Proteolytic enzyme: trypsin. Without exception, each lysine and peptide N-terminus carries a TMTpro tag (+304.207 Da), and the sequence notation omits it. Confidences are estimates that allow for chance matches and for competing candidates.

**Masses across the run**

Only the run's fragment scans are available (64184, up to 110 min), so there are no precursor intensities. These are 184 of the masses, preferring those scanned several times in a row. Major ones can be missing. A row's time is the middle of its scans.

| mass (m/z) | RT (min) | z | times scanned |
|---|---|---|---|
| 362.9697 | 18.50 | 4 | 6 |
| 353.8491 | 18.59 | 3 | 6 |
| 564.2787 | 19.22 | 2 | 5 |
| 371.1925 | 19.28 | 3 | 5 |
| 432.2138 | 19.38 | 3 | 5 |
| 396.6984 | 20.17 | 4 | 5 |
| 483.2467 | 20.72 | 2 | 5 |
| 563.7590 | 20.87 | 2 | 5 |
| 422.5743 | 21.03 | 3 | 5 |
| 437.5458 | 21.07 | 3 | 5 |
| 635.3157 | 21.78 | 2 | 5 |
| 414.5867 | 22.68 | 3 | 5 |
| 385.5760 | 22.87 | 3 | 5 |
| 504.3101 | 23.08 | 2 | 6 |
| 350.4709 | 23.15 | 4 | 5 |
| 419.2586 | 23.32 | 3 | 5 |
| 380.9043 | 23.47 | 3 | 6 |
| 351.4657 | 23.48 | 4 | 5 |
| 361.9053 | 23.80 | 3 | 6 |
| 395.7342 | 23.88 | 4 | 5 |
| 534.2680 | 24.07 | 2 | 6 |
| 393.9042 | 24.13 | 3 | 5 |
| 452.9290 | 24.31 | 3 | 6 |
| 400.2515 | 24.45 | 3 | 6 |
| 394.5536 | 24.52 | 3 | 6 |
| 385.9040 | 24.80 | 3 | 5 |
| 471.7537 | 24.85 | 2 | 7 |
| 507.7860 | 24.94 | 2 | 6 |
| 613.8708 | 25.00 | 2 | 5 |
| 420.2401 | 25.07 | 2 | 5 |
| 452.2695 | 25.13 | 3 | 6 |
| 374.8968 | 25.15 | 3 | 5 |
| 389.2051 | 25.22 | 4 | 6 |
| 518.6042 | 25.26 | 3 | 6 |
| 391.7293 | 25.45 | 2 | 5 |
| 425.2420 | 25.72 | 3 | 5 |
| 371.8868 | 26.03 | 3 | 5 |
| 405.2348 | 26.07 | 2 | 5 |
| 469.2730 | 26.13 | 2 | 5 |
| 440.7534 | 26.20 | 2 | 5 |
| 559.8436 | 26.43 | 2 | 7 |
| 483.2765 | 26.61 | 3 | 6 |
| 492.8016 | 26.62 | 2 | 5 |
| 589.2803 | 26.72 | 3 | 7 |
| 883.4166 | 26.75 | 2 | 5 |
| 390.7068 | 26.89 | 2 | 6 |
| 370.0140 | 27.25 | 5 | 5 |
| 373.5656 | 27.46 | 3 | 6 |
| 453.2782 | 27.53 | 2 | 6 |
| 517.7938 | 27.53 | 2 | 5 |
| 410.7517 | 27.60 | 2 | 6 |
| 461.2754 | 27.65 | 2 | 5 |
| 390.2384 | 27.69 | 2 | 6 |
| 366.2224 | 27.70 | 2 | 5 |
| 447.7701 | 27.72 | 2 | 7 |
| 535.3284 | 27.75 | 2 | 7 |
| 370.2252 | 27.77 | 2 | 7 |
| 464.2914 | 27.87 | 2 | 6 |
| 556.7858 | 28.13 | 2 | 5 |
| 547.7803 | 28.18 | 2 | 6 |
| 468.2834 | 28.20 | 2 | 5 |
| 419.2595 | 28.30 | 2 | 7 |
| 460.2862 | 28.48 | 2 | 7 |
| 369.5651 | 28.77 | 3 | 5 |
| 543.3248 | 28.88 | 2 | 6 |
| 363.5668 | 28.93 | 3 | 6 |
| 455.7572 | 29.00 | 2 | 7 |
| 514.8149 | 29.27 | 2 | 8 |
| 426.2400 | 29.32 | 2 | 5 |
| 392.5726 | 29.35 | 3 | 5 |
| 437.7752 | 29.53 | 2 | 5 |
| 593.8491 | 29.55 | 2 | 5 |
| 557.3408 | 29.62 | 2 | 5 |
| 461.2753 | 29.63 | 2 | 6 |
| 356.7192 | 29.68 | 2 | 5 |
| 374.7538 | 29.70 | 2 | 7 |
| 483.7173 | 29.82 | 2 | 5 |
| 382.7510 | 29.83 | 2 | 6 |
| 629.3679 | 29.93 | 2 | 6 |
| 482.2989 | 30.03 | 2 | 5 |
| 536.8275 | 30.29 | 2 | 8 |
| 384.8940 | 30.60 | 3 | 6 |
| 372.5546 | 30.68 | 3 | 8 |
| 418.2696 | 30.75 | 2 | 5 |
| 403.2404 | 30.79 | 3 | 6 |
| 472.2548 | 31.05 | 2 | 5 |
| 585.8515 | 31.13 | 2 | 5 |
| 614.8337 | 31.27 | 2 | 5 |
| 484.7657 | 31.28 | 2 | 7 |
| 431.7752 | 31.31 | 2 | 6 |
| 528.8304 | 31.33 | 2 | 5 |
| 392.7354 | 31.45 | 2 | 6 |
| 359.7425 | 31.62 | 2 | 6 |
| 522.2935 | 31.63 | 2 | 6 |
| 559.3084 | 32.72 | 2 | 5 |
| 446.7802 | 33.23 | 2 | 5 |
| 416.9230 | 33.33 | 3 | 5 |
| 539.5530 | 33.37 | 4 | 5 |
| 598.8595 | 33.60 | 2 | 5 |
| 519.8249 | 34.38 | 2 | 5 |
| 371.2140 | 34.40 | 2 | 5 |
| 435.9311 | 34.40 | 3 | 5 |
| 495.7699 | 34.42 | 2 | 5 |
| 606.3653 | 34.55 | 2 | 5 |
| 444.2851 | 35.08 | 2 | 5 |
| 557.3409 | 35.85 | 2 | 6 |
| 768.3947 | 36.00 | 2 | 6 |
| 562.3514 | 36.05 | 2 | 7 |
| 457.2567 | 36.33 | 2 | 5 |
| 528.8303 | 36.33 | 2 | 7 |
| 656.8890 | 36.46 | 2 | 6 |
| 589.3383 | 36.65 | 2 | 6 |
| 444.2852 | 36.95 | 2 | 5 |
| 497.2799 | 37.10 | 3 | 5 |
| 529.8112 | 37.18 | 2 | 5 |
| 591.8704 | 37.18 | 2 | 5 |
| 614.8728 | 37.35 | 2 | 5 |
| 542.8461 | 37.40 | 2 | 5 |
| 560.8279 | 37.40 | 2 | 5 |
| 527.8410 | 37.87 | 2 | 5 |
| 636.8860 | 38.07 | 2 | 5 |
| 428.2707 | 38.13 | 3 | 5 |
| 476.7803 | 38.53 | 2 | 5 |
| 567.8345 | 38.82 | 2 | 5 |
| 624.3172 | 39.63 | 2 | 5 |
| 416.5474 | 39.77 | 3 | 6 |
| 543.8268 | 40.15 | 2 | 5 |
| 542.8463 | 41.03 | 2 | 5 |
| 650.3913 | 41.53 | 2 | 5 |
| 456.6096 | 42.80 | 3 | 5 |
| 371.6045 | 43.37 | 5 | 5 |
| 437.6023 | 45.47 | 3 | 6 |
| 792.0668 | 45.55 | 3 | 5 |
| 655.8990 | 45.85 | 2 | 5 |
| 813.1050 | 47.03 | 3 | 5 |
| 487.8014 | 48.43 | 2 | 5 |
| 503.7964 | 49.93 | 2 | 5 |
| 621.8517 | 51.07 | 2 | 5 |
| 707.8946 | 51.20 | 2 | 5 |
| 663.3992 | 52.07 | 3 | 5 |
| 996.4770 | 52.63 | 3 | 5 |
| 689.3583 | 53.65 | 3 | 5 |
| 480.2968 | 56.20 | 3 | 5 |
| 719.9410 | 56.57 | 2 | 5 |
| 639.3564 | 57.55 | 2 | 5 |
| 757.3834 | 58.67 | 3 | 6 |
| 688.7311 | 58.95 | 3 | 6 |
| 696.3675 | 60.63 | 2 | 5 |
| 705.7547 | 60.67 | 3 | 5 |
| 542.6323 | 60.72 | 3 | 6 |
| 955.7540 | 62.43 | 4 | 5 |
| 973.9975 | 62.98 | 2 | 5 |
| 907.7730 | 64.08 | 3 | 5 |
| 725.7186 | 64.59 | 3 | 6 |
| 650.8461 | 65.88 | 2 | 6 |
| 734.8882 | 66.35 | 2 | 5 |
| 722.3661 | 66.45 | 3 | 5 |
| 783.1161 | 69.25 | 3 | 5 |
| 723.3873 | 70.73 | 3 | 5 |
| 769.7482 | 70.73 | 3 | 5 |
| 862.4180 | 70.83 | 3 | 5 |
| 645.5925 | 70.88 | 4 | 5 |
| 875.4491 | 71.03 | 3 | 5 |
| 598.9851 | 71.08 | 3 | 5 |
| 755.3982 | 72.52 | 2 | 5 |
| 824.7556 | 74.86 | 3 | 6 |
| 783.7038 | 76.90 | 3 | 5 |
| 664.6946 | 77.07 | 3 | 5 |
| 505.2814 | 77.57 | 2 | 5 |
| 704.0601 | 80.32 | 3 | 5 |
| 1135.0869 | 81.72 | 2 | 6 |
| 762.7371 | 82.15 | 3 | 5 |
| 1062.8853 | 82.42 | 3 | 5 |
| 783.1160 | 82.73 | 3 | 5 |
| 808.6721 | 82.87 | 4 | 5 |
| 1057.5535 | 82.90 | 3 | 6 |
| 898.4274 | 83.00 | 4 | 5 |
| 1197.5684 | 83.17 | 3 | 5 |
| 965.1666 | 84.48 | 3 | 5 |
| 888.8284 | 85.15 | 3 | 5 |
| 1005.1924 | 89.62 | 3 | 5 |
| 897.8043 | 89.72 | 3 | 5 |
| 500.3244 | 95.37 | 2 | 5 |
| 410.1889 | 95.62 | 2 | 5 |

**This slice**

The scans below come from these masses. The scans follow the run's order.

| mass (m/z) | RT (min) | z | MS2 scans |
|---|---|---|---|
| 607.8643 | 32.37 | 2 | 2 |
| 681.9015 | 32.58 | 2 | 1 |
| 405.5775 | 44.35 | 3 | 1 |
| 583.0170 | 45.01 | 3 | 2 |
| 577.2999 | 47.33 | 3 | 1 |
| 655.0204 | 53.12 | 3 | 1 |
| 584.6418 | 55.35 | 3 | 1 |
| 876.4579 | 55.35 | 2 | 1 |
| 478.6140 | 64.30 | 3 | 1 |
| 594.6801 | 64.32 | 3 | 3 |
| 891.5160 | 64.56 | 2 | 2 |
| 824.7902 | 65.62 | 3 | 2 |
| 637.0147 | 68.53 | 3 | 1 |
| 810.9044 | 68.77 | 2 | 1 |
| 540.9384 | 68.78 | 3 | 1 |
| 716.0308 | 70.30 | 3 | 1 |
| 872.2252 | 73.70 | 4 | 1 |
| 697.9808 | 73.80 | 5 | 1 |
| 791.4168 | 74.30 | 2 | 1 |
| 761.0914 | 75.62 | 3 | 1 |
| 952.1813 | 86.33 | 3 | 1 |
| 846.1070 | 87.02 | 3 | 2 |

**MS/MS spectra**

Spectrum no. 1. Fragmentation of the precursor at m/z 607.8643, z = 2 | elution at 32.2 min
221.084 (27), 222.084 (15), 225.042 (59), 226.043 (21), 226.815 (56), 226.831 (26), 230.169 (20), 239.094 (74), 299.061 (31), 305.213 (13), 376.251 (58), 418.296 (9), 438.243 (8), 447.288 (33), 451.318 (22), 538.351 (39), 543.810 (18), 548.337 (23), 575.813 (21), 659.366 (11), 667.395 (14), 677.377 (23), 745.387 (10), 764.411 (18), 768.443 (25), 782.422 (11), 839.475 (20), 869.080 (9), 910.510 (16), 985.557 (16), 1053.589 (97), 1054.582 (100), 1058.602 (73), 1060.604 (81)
Call: AATEIHLR (95%)
Explained peaks:
m/z 376.251: b(1)+
m/z 538.351: y(4)+
m/z 447.288: b(2)+
m/z 768.443: y(6)+
m/z 677.377: b(4)+
m/z 548.337: b(3)+
m/z 839.475: y(7)+
m/z 667.395: y(5)+
m/z 305.213: intact tag
m/z 659.366: b(4)-H2O+

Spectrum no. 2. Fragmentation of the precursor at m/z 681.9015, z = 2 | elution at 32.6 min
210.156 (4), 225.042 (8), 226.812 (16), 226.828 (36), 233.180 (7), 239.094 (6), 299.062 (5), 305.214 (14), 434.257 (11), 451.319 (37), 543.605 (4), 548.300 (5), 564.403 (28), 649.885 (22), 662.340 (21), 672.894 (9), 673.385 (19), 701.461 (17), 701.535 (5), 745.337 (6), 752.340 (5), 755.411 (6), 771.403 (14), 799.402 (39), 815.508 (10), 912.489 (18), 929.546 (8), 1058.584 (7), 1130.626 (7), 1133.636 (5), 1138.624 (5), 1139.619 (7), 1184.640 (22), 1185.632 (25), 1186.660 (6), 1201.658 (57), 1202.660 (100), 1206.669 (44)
Call: ENGHVAK (85%)
Explained peaks:
m/z 451.319: y(1)+
m/z 673.385: precursor-NH3++
m/z 912.489: b(6)+
m/z 305.214: intact tag
m/z 434.257: b(1)+
m/z 815.508: y(5)+
m/z 672.894: precursor-H2O++
m/z 929.546: y(6)+
m/z 548.300: b(2)+

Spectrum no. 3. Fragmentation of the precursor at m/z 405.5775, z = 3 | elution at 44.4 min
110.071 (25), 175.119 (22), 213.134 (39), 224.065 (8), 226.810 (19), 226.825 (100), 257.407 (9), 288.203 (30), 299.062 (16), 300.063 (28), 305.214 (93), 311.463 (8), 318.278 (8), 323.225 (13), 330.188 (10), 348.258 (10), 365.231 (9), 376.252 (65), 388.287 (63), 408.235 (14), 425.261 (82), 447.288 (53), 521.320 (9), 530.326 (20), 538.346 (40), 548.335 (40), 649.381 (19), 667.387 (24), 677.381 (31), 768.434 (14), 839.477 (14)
The same neutral mass as scan 1, in a different charge state, but 12 min later. The peaks in common include scan 1's b(1)+, b(2)+, b(3)+, b(4)+, y(4)+, y(5)+, y(6)+ and y(7)+.
Call: AATEIHLR (99%)
Explained peaks:
m/z 305.214: intact tag
m/z 425.261: y(3)+
m/z 376.252: b(1)+
m/z 447.288: b(2)+
m/z 538.346: y(4)+
m/z 548.335: b(3)+
m/z 213.134: y(3)++
m/z 677.381: b(4)+
m/z 288.203: y(2)+
m/z 110.071: immonium H
m/z 667.387: y(5)+
m/z 175.119: y(1)+
m/z 530.326: b(3)-H2O+
m/z 649.381: y(5)-H2O+
m/z 768.434: y(6)+
m/z 408.235: y(3)-NH3+
m/z 839.477: y(7)+
m/z 348.258: a(1)+
m/z 521.320: y(4)-NH3+

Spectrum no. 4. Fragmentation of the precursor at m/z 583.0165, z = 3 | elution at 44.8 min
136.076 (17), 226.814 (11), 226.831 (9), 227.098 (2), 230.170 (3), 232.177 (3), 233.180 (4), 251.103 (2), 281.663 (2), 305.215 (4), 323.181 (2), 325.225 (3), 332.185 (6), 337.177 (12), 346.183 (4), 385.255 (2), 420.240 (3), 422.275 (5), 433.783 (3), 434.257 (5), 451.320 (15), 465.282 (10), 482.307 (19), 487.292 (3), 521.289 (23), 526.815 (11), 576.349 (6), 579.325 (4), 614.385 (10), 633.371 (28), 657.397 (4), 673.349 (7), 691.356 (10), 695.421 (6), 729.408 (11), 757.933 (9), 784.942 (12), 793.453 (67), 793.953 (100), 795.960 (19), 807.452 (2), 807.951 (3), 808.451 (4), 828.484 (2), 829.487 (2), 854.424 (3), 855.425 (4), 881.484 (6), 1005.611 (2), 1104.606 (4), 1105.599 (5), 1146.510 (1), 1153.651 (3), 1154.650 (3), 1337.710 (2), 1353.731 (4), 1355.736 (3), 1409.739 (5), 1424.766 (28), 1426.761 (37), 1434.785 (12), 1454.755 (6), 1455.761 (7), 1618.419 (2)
Call: EKGEVNPPLR (99%)
Explained peaks:
m/z 633.371: b(6)++
m/z 482.307: y(4)+
m/z 526.815: b(4)++
m/z 465.282: y(4)-NH3+
m/z 881.484: y(8)+
m/z 695.421: y(6)+
m/z 576.349: b(5)++
m/z 434.257: b(1)+
m/z 657.397: y(9)++
m/z 305.215: intact tag
m/z 579.325: y(5)-NH3+
m/z 433.783: b(2)++
m/z 385.255: y(3)+

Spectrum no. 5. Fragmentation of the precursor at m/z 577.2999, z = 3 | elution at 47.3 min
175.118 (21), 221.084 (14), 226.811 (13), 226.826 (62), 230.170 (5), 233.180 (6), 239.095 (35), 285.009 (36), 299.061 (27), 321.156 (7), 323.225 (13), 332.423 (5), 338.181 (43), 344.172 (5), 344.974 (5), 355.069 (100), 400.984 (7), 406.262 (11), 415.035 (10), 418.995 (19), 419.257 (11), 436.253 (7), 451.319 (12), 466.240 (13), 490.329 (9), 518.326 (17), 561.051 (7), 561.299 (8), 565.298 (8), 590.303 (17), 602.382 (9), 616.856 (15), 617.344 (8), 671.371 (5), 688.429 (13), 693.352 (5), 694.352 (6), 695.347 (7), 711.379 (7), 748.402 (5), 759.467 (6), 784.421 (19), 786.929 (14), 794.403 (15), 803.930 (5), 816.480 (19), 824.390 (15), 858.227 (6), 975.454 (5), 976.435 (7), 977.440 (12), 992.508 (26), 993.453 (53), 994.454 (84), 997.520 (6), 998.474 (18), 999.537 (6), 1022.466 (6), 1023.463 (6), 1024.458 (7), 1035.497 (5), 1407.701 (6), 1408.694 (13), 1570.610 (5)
Call: GGVLGAM(ox)ETQYQR (90%)
Explained peaks:
m/z 175.118: y(1)+
m/z 518.326: b(3)+
m/z 824.390: y(6)+
m/z 688.429: b(5)+
m/z 466.240: y(3)+
m/z 419.257: b(2)+
m/z 490.329: a(3)+
m/z 695.347: y(5)+
m/z 1024.458: y(8)-H2O+
m/z 759.467: b(6)+

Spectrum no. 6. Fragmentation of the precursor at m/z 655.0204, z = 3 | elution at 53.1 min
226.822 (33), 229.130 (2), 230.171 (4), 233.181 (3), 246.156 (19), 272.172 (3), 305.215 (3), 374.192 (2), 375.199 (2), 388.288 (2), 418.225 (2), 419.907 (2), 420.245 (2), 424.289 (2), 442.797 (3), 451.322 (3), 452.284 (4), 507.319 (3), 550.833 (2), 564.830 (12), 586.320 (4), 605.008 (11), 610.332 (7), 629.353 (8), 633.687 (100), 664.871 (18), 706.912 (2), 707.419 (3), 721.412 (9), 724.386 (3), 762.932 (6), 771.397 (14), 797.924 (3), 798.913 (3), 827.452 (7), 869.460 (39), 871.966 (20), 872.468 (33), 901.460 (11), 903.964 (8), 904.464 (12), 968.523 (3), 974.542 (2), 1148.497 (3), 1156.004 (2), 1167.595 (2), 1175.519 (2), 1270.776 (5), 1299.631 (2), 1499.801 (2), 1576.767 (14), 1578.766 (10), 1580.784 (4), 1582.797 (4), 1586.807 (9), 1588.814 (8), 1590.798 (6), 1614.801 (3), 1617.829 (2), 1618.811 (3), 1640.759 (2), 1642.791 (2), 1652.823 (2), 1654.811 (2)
Call: FKEDEALM(ox)EAR (99%)
Explained peaks:
m/z 633.687: precursor-CH4SO+++
m/z 246.156: y(2)+
m/z 664.871: b(6)++
m/z 771.397: y(7)-CH4SO+
m/z 564.830: b(4)++
m/z 721.412: b(7)++
m/z 629.353: b(5)++
m/z 452.284: b(1)+
m/z 442.797: b(2)++
m/z 305.215: intact tag
m/z 507.319: b(3)++
m/z 424.289: a(1)+
m/z 229.130: y(2)-NH3+
m/z 375.199: y(3)+

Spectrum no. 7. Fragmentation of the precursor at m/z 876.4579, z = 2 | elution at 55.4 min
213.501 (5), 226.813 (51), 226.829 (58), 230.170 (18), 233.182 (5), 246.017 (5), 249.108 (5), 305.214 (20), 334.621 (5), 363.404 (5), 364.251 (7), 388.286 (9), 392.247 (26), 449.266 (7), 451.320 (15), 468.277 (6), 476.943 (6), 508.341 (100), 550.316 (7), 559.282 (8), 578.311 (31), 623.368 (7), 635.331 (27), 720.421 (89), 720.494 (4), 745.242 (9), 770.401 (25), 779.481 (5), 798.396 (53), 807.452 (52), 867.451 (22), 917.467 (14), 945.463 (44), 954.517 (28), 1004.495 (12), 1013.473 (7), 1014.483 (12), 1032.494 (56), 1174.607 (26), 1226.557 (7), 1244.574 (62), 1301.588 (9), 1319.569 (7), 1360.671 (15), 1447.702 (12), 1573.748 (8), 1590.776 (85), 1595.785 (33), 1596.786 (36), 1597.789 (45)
Call: SGEGYFSPDGK (99%)
Explained peaks:
m/z 508.341: y(2)+
m/z 720.421: y(4)+
m/z 1244.574: b(9)+
m/z 1032.494: b(7)+
m/z 798.396: b(5)+
m/z 807.452: y(5)+
m/z 945.463: b(6)+
m/z 578.311: b(3)+
m/z 954.517: y(6)+
m/z 635.331: b(4)+
m/z 1174.607: y(8)+
m/z 392.247: b(1)+
m/z 770.401: a(5)+
m/z 867.451: precursor-H2O++
m/z 305.214: intact tag
m/z 1360.671: y(10)+
m/z 451.320: y(1)+
m/z 917.467: a(6)+
m/z 1004.495: a(7)+
m/z 1014.483: b(7)-H2O+
m/z 1301.588: b(10)+
m/z 550.316: a(3)+
m/z 1226.557: b(9)-H2O+
m/z 364.251: a(1)+
m/z 623.368: y(3)+
m/z 449.266: b(2)+

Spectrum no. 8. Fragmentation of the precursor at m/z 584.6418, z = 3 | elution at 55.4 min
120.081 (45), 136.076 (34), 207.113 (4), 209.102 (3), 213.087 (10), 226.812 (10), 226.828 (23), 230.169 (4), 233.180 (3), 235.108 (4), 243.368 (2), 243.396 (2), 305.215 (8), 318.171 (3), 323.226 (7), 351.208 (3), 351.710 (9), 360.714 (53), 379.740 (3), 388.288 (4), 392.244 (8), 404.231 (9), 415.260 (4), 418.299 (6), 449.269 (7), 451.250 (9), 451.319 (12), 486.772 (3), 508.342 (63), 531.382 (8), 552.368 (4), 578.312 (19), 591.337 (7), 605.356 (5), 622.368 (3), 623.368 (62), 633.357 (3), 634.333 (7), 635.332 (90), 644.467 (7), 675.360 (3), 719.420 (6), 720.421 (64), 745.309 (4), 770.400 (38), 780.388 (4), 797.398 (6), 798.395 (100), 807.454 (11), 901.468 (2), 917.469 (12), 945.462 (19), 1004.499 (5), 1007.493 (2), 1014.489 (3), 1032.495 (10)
Same neutral mass as scan 7, in a different charge state and at about the same time. Shared peaks include scan 7's b(5)+, b(6)+, b(7)+, y(1)+, y(2)+, y(3)+, y(4)+ and y(5)+.
Call: SGEGYFSPDGK (99%)
Explained peaks:
m/z 798.395: b(5)+
m/z 635.332: b(4)+
m/z 720.421: y(4)+
m/z 508.342: y(2)+
m/z 623.368: y(3)+
m/z 360.714: y(4)++
m/z 120.081: immonium F
m/z 770.400: a(5)+
m/z 136.076: immonium Y
m/z 578.312: b(3)+
m/z 945.462: b(6)+
m/z 917.469: a(6)+
m/z 451.319: y(1)+
m/z 807.454: y(5)+
m/z 1032.495: b(7)+
m/z 213.087: int. PD
m/z 404.231: y(5)++
m/z 351.710: y(4)-H2O++
m/z 392.244: b(1)+
m/z 305.215: intact tag
m/z 449.269: b(2)+
m/z 605.356: y(3)-H2O+
m/z 1004.499: a(7)+
m/z 780.388: b(5)-H2O+
m/z 235.108: int. FS
m/z 207.113: int. FS-CO
m/z 1014.489: b(7)-H2O+

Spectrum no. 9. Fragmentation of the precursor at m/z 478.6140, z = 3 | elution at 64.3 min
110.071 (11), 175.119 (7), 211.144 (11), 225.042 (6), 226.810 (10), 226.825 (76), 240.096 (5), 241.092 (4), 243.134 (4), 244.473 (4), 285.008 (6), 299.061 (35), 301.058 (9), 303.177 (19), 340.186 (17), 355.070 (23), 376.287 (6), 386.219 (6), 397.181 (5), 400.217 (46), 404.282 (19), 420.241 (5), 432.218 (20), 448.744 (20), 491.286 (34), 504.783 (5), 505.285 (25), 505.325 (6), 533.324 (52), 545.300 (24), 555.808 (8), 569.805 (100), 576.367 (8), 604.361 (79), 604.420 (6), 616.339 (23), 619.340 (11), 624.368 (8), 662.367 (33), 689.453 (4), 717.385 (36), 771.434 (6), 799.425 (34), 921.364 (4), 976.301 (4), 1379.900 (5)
Call: VEAITAIEQR (99%)
Explained peaks:
m/z 604.361: b(3)+
m/z 533.324: b(2)+
m/z 717.385: y(6)+
m/z 545.300: y(4)+
m/z 616.339: y(5)+
m/z 432.218: y(3)+
m/z 303.177: y(2)+
m/z 404.282: b(1)+
m/z 576.367: a(3)+
m/z 175.119: y(1)+
m/z 376.287: a(1)+
m/z 505.325: a(2)+

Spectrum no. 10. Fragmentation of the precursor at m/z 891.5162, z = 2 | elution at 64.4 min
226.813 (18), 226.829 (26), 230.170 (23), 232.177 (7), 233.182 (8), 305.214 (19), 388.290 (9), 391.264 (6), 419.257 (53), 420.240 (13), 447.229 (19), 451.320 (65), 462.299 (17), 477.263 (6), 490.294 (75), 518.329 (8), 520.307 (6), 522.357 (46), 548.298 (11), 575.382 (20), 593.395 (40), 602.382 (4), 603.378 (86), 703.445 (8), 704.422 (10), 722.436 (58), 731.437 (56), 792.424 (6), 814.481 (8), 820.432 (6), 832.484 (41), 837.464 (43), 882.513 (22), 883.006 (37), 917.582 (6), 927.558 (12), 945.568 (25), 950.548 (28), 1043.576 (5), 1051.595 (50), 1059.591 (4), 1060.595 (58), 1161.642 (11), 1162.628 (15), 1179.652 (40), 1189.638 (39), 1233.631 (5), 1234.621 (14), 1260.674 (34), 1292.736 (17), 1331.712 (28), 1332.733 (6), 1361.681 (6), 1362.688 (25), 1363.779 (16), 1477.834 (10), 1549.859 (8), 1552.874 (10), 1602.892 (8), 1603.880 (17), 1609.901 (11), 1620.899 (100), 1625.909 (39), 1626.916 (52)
Call: NAIQTLDEAAK (99%)
Explained peaks:
m/z 603.378: b(3)+
m/z 490.294: b(2)+
m/z 451.320: y(1)+
m/z 1060.595: b(7)+
m/z 722.436: y(4)+
m/z 731.437: b(4)+
m/z 419.257: b(1)+
m/z 1051.595: y(7)+
m/z 522.357: y(2)+
m/z 837.464: y(5)+
m/z 832.484: b(5)+
m/z 1179.652: y(8)+
m/z 593.395: y(3)+
m/z 1189.638: b(8)+
m/z 883.006: precursor-NH3++
m/z 1260.674: b(9)+
m/z 1331.712: b(10)+
m/z 950.548: y(6)+
m/z 945.568: b(6)+
m/z 882.513: precursor-H2O++
m/z 575.382: a(3)+
m/z 305.214: intact tag
m/z 1292.736: y(9)+
m/z 462.299: a(2)+
m/z 1363.779: y(10)+
m/z 1162.628: y(8)-NH3+
m/z 927.558: b(6)-H2O+
m/z 1161.642: y(8)-H2O+
m/z 704.422: y(4)-H2O+
m/z 814.481: b(5)-H2O+
m/z 703.445: a(4)+
m/z 391.264: a(1)+
m/z 820.432: y(5)-NH3+
m/z 1043.576: b(7)-NH3+

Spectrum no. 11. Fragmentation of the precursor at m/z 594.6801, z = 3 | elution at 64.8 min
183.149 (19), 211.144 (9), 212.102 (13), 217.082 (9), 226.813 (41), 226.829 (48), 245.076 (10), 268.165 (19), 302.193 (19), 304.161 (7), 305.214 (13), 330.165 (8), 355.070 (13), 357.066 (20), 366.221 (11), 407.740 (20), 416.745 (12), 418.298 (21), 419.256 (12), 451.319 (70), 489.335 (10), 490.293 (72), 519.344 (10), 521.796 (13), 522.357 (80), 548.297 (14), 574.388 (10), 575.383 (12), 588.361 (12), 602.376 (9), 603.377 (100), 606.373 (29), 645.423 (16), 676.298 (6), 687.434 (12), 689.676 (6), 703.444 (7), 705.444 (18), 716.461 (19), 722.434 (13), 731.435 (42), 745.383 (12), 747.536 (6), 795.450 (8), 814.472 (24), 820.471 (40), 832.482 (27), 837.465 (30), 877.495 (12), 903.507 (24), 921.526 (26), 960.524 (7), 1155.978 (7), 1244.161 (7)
The same neutral mass as scan 10, in a different charge state and at about the same time. Recurring here: scan 10's b(2)+, b(3)+, b(4)+, b(5)+, y(1)+, y(2)+, y(4)+ and y(5)+.
Call: NAIQTLDEAAK (95%)
Explained peaks:
m/z 603.377: b(3)+
m/z 522.357: y(2)+
m/z 490.293: b(2)+
m/z 451.319: y(1)+
m/z 731.435: b(4)+
m/z 837.465: y(5)+
m/z 832.482: b(5)+
m/z 814.472: b(5)-H2O+
m/z 305.214: intact tag
m/z 722.434: y(4)+
m/z 575.383: a(3)+
m/z 419.256: b(1)+
m/z 245.076: int. DE
m/z 217.082: int. DE-CO
m/z 330.165: int. TLD
m/z 703.444: a(4)+

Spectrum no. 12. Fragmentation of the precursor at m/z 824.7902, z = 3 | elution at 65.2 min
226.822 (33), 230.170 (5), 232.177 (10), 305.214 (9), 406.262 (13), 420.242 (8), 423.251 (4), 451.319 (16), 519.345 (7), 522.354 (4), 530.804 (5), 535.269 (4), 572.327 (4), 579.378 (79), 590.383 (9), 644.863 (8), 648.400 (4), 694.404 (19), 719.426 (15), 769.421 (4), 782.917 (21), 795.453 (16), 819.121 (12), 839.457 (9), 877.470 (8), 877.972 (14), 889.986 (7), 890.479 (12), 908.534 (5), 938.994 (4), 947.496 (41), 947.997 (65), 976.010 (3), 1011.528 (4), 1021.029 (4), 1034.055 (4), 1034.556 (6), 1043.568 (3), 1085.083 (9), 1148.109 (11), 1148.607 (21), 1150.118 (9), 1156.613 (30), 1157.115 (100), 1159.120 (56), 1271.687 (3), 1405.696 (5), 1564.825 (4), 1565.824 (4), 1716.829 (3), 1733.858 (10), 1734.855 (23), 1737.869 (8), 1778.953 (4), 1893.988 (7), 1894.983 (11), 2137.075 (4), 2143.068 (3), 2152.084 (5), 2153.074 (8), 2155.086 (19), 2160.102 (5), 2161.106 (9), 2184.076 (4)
Call: TLAEGQRVEFEITN(deam)GAK (99%)
Explained peaks:
m/z 579.378: y(3)+
m/z 947.997: b(14)++ iso1
m/z 947.496: b(14)++
m/z 782.917: b(11)++
m/z 694.404: y(4)+
m/z 451.319: y(1)+
m/z 795.453: y(5)+
m/z 719.426: b(4)+
m/z 877.972: y(13)++ iso1
m/z 406.262: b(1)+
m/z 819.121: precursor-NH3+++
m/z 890.479: b(13)++ iso1
m/z 1894.983: b(14)+ iso1
m/z 590.383: b(3)+
m/z 839.457: b(12)++
m/z 305.214: intact tag
m/z 877.470: y(13)++
m/z 644.863: b(9)++
m/z 519.345: b(2)+
m/z 889.986: b(13)++
m/z 1893.988: b(14)+
m/z 1034.556: y(16)++ iso1
m/z 908.534: y(6)+
m/z 530.804: b(7)++
m/z 522.354: y(2)+
m/z 1565.824: b(11)+ iso1
m/z 1034.055: y(16)++
m/z 1011.528: b(16)++
m/z 1564.825: b(11)+
m/z 1778.953: b(13)+
m/z 1043.568: b(7)-NH3+
m/z 1271.687: b(9)-NH3+
m/z 976.010: b(15)++

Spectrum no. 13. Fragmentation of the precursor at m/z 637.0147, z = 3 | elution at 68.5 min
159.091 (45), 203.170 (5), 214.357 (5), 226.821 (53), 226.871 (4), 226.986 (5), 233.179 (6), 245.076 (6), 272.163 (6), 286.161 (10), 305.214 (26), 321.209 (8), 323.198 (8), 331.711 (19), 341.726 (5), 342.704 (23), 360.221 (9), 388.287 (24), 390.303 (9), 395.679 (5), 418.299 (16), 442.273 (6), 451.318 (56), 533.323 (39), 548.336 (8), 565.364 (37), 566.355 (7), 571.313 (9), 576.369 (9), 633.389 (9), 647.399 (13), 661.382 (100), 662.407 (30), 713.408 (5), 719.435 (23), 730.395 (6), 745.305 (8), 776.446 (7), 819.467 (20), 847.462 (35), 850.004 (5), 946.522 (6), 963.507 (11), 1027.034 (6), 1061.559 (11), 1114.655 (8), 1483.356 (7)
Call: IDQWVDEGPNK (99%)
Explained peaks:
m/z 661.382: b(3)+
m/z 451.318: y(1)+
m/z 159.091: immonium W
m/z 533.323: b(2)+
m/z 565.364: y(2)+
m/z 847.462: b(4)+
m/z 662.407: y(3)+
m/z 305.214: intact tag
m/z 719.435: y(4)+
m/z 819.467: a(4)+
m/z 331.711: y(3)++
m/z 418.299: b(1)+
m/z 1061.559: b(6)+
m/z 963.507: y(6)+
m/z 360.221: y(4)++
m/z 390.303: a(1)+
m/z 633.389: a(3)+
m/z 323.198: y(3)-NH3++
m/z 548.336: y(2)-NH3+
m/z 245.076: int. DE
m/z 946.522: b(5)+

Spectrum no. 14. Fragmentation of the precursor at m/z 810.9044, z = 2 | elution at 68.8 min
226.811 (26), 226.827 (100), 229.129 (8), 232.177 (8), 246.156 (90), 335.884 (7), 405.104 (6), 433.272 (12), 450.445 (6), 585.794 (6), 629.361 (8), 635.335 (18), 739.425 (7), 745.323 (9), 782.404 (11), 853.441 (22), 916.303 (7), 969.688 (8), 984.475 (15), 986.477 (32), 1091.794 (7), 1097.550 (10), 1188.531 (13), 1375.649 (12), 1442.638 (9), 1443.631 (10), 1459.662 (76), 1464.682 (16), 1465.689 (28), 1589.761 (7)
Call: QSDFAMIYDAR (99%)
Explained peaks:
m/z 246.156: y(2)+
m/z 986.477: y(8)+
m/z 853.441: b(5)+
m/z 635.335: b(3)+
m/z 984.475: b(6)+
m/z 1188.531: y(10)+
m/z 1375.649: b(9)+
m/z 433.272: b(1)+
m/z 782.404: b(4)+
m/z 1097.550: b(7)+
m/z 229.129: y(2)-NH3+

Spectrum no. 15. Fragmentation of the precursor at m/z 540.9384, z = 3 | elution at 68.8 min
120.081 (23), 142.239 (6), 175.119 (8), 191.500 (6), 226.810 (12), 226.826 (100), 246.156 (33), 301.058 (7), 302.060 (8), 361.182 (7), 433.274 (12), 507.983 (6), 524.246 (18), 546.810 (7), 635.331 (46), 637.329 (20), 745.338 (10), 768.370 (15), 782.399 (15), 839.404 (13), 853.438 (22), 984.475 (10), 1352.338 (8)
The same neutral mass as scan 14, at another charge and at about the same time. Recurring here: that scan's b(1)+, b(3)+, b(4)+, b(5)+, b(6)+ and y(2)+.
Call: QSDFAMIYDAR (99%)
Explained peaks:
m/z 635.331: b(3)+
m/z 246.156: y(2)+
m/z 120.081: immonium F
m/z 853.438: b(5)+
m/z 637.329: y(5)+
m/z 524.246: y(4)+
m/z 768.370: y(6)+
m/z 782.399: b(4)+
m/z 839.404: y(7)+
m/z 433.274: b(1)+
m/z 984.475: b(6)+
m/z 175.119: y(1)+
m/z 361.182: y(3)+

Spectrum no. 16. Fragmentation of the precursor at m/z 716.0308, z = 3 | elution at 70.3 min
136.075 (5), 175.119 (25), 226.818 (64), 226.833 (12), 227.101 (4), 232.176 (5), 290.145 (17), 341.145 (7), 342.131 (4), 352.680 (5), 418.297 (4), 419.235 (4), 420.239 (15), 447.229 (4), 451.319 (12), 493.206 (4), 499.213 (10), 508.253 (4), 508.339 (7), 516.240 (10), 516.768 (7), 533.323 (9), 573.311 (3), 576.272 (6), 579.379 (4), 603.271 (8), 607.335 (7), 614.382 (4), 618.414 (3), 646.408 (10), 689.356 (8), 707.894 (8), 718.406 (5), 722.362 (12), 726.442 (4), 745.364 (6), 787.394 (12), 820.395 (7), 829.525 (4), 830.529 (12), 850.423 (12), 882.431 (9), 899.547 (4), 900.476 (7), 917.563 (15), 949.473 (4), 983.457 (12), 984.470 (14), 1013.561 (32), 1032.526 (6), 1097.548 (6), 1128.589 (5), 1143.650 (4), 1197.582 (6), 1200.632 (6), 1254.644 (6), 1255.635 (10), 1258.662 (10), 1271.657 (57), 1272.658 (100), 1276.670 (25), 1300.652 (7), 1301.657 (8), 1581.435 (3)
Call: NTSDQVTIYMLEQSGR (99%)
Explained peaks:
m/z 175.119: y(1)+
m/z 722.362: b(4)+
m/z 983.457: y(8)+
m/z 850.423: b(5)+
m/z 689.356: y(6)+
m/z 820.395: y(7)+
m/z 607.335: b(3)+
m/z 1197.582: y(10)+
m/z 1032.526: b(7)-H2O+
m/z 576.272: y(5)+
m/z 136.075: immonium Y
m/z 447.229: y(4)+
Likely also present: DLLALSPEDR [z=2] - y(2)+ 290.145, y(4)+ 516.240, b(2)+ 533.323, y(5)+ 603.271, b(3)+ 646.408, y(7)+ 787.394, b(5)+ 830.529, y(8)+ 900.476, b(6)+ 917.563, y(9)+ 1013.561, b(8)+ 1143.650

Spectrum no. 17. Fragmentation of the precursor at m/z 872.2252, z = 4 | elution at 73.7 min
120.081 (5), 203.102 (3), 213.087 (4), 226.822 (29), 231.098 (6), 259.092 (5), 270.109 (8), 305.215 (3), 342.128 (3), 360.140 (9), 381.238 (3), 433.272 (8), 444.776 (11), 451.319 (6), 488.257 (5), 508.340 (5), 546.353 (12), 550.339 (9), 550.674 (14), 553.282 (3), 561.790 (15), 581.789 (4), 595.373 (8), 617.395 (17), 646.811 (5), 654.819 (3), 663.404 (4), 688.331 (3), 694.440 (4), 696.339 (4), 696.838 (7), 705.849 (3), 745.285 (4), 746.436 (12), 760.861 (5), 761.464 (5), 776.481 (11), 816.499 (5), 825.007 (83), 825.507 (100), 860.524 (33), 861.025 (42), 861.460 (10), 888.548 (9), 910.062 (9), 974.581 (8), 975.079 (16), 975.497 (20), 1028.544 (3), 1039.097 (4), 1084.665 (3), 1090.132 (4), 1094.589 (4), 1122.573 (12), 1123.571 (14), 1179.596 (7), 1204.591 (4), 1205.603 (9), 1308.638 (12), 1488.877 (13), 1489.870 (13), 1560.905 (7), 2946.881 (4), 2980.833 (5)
Call: QLAEDNFGETEEVAPPTLRPVPPVSGK (99%)
Explained peaks:
m/z 825.507: y(13)++ iso1
m/z 825.007: y(13)++
m/z 861.025: y(14)++ iso1
m/z 860.524: y(14)++
m/z 975.497: b(6)+
m/z 617.395: b(3)+
m/z 975.079: y(16)++ iso1
m/z 550.674: y(13)+++ iso1
m/z 1123.571: b(7)+ iso1
m/z 546.353: b(2)+
m/z 1308.638: b(9)+
m/z 1122.573: b(7)+
m/z 746.436: b(4)+
m/z 444.776: y(6)++
m/z 776.481: y(12)++
m/z 861.460: b(5)+
m/z 910.062: y(15)++
m/z 888.548: y(6)+
m/z 550.339: y(13)+++
m/z 360.140: int. ETE
m/z 595.373: y(3)+
m/z 433.272: b(1)+
m/z 974.581: y(16)++
m/z 1179.596: b(8)+
m/z 231.098: int. ET
m/z 451.319: y(1)+
m/z 508.340: y(2)+
m/z 259.092: int. EE
m/z 816.499: y(13)-NH3++
m/z 120.081: immonium F
m/z 1039.097: y(17)++
m/z 694.440: y(4)+
m/z 213.087: int. ET-H2O
m/z 305.215: intact tag
m/z 342.128: int. ETE-H2O
m/z 203.102: int. ET-CO
m/z 1084.665: y(8)+

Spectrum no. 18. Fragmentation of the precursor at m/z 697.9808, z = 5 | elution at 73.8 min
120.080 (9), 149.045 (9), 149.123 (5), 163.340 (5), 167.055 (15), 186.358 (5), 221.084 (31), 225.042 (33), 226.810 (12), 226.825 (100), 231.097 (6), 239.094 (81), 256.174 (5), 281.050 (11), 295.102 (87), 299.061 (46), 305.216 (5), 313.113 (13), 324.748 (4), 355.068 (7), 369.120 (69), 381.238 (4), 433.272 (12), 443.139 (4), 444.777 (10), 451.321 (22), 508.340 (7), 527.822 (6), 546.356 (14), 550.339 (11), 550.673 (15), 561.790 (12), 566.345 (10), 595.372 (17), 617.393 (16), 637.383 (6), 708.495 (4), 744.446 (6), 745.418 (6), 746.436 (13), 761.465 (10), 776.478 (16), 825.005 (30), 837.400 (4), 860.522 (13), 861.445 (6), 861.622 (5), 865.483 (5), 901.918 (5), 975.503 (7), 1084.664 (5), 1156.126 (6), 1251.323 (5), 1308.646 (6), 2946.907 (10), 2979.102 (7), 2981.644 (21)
Same neutral mass as scan 17, at another charge and at about the same time. Recurring here: scan 17's y(2)+, y(3)+, y(6)++, y(8)+, y(12)++, y(13)++, y(13)+++ and y(14)++.
Call: QLAEDNFGETEEVAPPTLRPVPPVSGK (99%)
Explained peaks:
m/z 825.005: y(13)++
m/z 451.321: y(1)+
m/z 595.372: y(3)+
m/z 617.393: b(3)+
m/z 776.478: y(12)++
m/z 550.673: y(13)+++ iso1
m/z 546.356: b(2)+
m/z 860.522: y(14)++
m/z 746.436: b(4)+
m/z 433.272: b(1)+
m/z 550.339: y(13)+++
m/z 444.777: y(6)++
m/z 120.080: immonium F
m/z 508.340: y(2)+
m/z 975.503: b(6)+
m/z 1308.646: b(9)+
m/z 305.216: intact tag
m/z 1084.664: y(8)+

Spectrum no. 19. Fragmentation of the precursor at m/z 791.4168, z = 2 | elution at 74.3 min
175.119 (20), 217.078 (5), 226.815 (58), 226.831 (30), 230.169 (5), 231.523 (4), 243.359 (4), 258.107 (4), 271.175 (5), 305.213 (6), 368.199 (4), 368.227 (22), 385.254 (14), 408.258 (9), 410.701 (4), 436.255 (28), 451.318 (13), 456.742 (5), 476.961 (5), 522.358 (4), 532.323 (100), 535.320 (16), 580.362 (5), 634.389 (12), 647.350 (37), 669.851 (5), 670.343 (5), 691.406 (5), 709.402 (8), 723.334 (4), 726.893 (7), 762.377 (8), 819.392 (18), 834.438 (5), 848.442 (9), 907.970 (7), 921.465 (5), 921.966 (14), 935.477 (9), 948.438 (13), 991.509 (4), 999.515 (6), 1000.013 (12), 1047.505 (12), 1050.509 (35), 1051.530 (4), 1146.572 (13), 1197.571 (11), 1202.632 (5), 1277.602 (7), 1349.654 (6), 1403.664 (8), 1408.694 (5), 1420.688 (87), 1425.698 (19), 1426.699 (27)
Call: MVVGEDDFPIR (99%)
Explained peaks:
m/z 532.323: y(4)+
m/z 647.350: y(5)+
m/z 1050.509: b(7)+
m/z 436.255: b(1)+
m/z 368.227: y(3)-NH3+
m/z 175.119: y(1)+
m/z 535.320: b(2)+
m/z 385.254: y(3)+
m/z 948.438: y(8)+
m/z 1146.572: y(10)+
m/z 1047.505: y(9)+
m/z 634.389: b(3)+
m/z 1197.571: b(8)+
m/z 408.258: a(1)+
m/z 935.477: b(6)+
m/z 762.377: y(6)+
m/z 305.213: intact tag
m/z 271.175: y(2)-NH3+
m/z 691.406: b(4)+

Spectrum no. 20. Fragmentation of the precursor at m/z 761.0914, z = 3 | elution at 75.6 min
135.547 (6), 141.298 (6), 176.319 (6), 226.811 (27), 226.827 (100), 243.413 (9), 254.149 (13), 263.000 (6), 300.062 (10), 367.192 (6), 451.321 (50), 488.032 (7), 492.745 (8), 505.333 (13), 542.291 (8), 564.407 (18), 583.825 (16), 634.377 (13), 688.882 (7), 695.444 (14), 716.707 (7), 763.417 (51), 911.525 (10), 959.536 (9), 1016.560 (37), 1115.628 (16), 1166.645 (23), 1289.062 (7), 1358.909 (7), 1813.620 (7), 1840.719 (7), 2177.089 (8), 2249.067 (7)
Call: SIEEPVGVPSATDMIK (99%)
Explained peaks:
m/z 763.417: b(4)+
m/z 451.321: y(1)+
m/z 1016.560: b(7)+
m/z 1166.645: y(8)+
m/z 564.407: y(2)+
m/z 1115.628: b(8)+
m/z 583.825: y(8)++
m/z 695.444: y(3)+
m/z 505.333: b(2)+
m/z 634.377: b(3)+
m/z 254.149: int. PVG
m/z 911.525: y(5)+
m/z 959.536: b(6)+

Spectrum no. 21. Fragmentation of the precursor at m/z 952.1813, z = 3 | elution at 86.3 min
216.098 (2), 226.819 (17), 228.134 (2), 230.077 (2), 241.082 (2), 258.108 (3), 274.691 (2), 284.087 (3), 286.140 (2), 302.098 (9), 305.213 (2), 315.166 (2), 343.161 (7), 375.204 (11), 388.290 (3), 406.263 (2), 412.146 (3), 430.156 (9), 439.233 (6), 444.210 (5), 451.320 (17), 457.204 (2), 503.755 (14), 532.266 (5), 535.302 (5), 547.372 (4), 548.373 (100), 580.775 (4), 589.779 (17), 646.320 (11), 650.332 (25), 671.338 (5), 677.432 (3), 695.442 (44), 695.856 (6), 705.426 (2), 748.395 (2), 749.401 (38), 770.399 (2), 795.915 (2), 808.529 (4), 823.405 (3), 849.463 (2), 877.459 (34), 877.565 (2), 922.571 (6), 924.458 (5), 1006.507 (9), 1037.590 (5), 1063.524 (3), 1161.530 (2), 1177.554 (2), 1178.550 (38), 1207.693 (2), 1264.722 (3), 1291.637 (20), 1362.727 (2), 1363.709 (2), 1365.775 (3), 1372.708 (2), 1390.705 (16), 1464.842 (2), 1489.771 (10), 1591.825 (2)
Call: TEDVQEGDLVVTGGLDNIFPK (99%)
Explained peaks:
m/z 548.373: y(2)+
m/z 695.442: y(3)+
m/z 749.401: b(4)+
m/z 1178.550: b(8)+
m/z 877.459: b(5)+
m/z 650.332: b(3)+
m/z 1291.637: b(9)+
m/z 451.320: y(1)+
m/z 1390.705: b(10)+
m/z 375.204: int. NIF
m/z 1489.771: b(11)+
m/z 302.098: int. EGD
m/z 430.156: int. QEGD
m/z 1006.507: b(6)+
m/z 343.161: int. DVQ
m/z 922.571: y(5)+
m/z 535.302: b(2)+
m/z 1037.590: y(6)+
m/z 808.529: y(4)+
m/z 677.432: y(3)-H2O+
m/z 1264.722: y(9)+
m/z 284.087: int. EGD-H2O
m/z 1365.775: y(10)+
m/z 258.108: int. QE
m/z 1063.524: b(7)+
m/z 406.263: b(1)+
m/z 1464.842: y(11)+
m/z 228.134: int. VQ
m/z 305.213: intact tag
m/z 274.691: y(2)++
m/z 1207.693: y(8)+
m/z 315.166: int. VTGG
m/z 216.098: int. TGG
m/z 230.077: int. DN
m/z 849.463: a(5)+
m/z 1161.530: b(8)-NH3+
m/z 286.140: int. GDL

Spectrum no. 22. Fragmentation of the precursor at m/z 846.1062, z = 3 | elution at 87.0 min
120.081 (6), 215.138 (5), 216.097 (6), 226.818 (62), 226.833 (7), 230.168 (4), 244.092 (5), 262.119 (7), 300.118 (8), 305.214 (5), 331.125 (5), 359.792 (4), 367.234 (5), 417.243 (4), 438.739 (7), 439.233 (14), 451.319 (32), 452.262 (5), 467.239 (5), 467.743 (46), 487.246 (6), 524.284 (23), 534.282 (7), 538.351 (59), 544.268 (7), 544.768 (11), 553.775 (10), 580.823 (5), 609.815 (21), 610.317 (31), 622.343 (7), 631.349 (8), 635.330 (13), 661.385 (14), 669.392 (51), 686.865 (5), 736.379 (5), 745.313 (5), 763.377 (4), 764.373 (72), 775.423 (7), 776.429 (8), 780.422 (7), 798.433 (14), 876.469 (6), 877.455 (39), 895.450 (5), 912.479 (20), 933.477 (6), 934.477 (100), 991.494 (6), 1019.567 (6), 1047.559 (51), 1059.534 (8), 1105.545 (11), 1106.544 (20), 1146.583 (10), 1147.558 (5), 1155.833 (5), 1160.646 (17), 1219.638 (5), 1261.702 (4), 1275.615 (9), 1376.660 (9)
Call: NDTEIGLLTESFNEMSK (99%)
Explained peaks:
m/z 934.477: b(6)+
m/z 764.373: b(4)+
m/z 538.351: y(2)+
m/z 1047.559: b(7)+
m/z 669.392: y(3)+
m/z 877.455: b(5)+
m/z 451.319: y(1)+
m/z 912.479: y(5)+
m/z 1160.646: b(8)+
m/z 798.433: y(4)+
m/z 635.330: b(3)+
m/z 1146.583: y(7)+
m/z 1275.615: y(8)+
m/z 1376.660: y(9)+
m/z 1059.534: y(6)+
m/z 534.282: b(2)+
m/z 780.422: y(4)-H2O+
m/z 262.119: int. FN
m/z 120.081: immonium F
m/z 1019.567: a(7)+
m/z 216.097: int. NE-CO
m/z 244.092: int. NE
m/z 305.214: intact tag
m/z 895.450: y(5)-NH3+
m/z 215.138: int. LT
m/z 736.379: y(10)-H2O++
m/z 1261.702: b(9)+

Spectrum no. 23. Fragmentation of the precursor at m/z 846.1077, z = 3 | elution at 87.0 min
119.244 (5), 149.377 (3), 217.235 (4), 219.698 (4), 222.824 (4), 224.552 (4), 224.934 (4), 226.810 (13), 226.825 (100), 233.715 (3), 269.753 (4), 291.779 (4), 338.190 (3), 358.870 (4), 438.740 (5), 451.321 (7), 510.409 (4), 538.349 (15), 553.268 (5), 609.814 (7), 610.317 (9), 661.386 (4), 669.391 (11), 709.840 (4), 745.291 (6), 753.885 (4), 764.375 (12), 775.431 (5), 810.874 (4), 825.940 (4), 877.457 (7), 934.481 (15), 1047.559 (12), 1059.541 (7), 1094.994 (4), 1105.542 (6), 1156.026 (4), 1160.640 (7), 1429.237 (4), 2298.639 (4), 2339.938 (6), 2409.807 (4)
Same precursor as scan 22 and at about the same time. Recurring here: that scan's b(5)+, b(6)+, b(7)+, b(8)+, y(1)+, y(2)+, y(3)+ and y(6)+.
Call: NDTEIGLLTESFNEMSK (99%)
Explained peaks:
m/z 934.481: b(6)+
m/z 538.349: y(2)+
m/z 764.375: b(4)+
m/z 1047.559: b(7)+
m/z 669.391: y(3)+
m/z 1059.541: y(6)+
m/z 451.321: y(1)+
m/z 877.457: b(5)+
m/z 1160.640: b(8)+

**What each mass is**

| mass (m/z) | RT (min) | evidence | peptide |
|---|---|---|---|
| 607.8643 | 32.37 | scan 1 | AATEIHLR |
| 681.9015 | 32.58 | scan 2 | ENGHVAK |
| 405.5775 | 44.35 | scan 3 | AATEIHLR |
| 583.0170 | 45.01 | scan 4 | EKGEVNPPLR |
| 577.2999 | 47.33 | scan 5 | GGVLGAM(ox)ETQYQR |
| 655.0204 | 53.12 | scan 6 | FKEDEALM(ox)EAR |
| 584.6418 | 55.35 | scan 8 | SGEGYFSPDGK |
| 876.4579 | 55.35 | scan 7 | SGEGYFSPDGK |
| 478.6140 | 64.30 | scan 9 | VEAITAIEQR |
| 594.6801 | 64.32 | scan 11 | NAIQTLDEAAK |
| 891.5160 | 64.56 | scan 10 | NAIQTLDEAAK |
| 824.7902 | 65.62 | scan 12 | TLAEGQRVEFEITN(deam)GAK |
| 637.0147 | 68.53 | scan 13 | IDQWVDEGPNK |
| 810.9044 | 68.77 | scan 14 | QSDFAMIYDAR |
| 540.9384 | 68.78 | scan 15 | QSDFAMIYDAR |
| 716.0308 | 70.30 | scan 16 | NTSDQVTIYMLEQSGR |
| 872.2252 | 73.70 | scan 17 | QLAEDNFGETEEVAPPTLRPVPPVSGK |
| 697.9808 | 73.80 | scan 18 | QLAEDNFGETEEVAPPTLRPVPPVSGK |
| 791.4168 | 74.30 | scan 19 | MVVGEDDFPIR |
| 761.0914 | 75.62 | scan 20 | SIEEPVGVPSATDMIK |
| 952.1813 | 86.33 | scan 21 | TEDVQEGDLVVTGGLDNIFPK |
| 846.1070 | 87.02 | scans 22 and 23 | NDTEIGLLTESFNEMSK |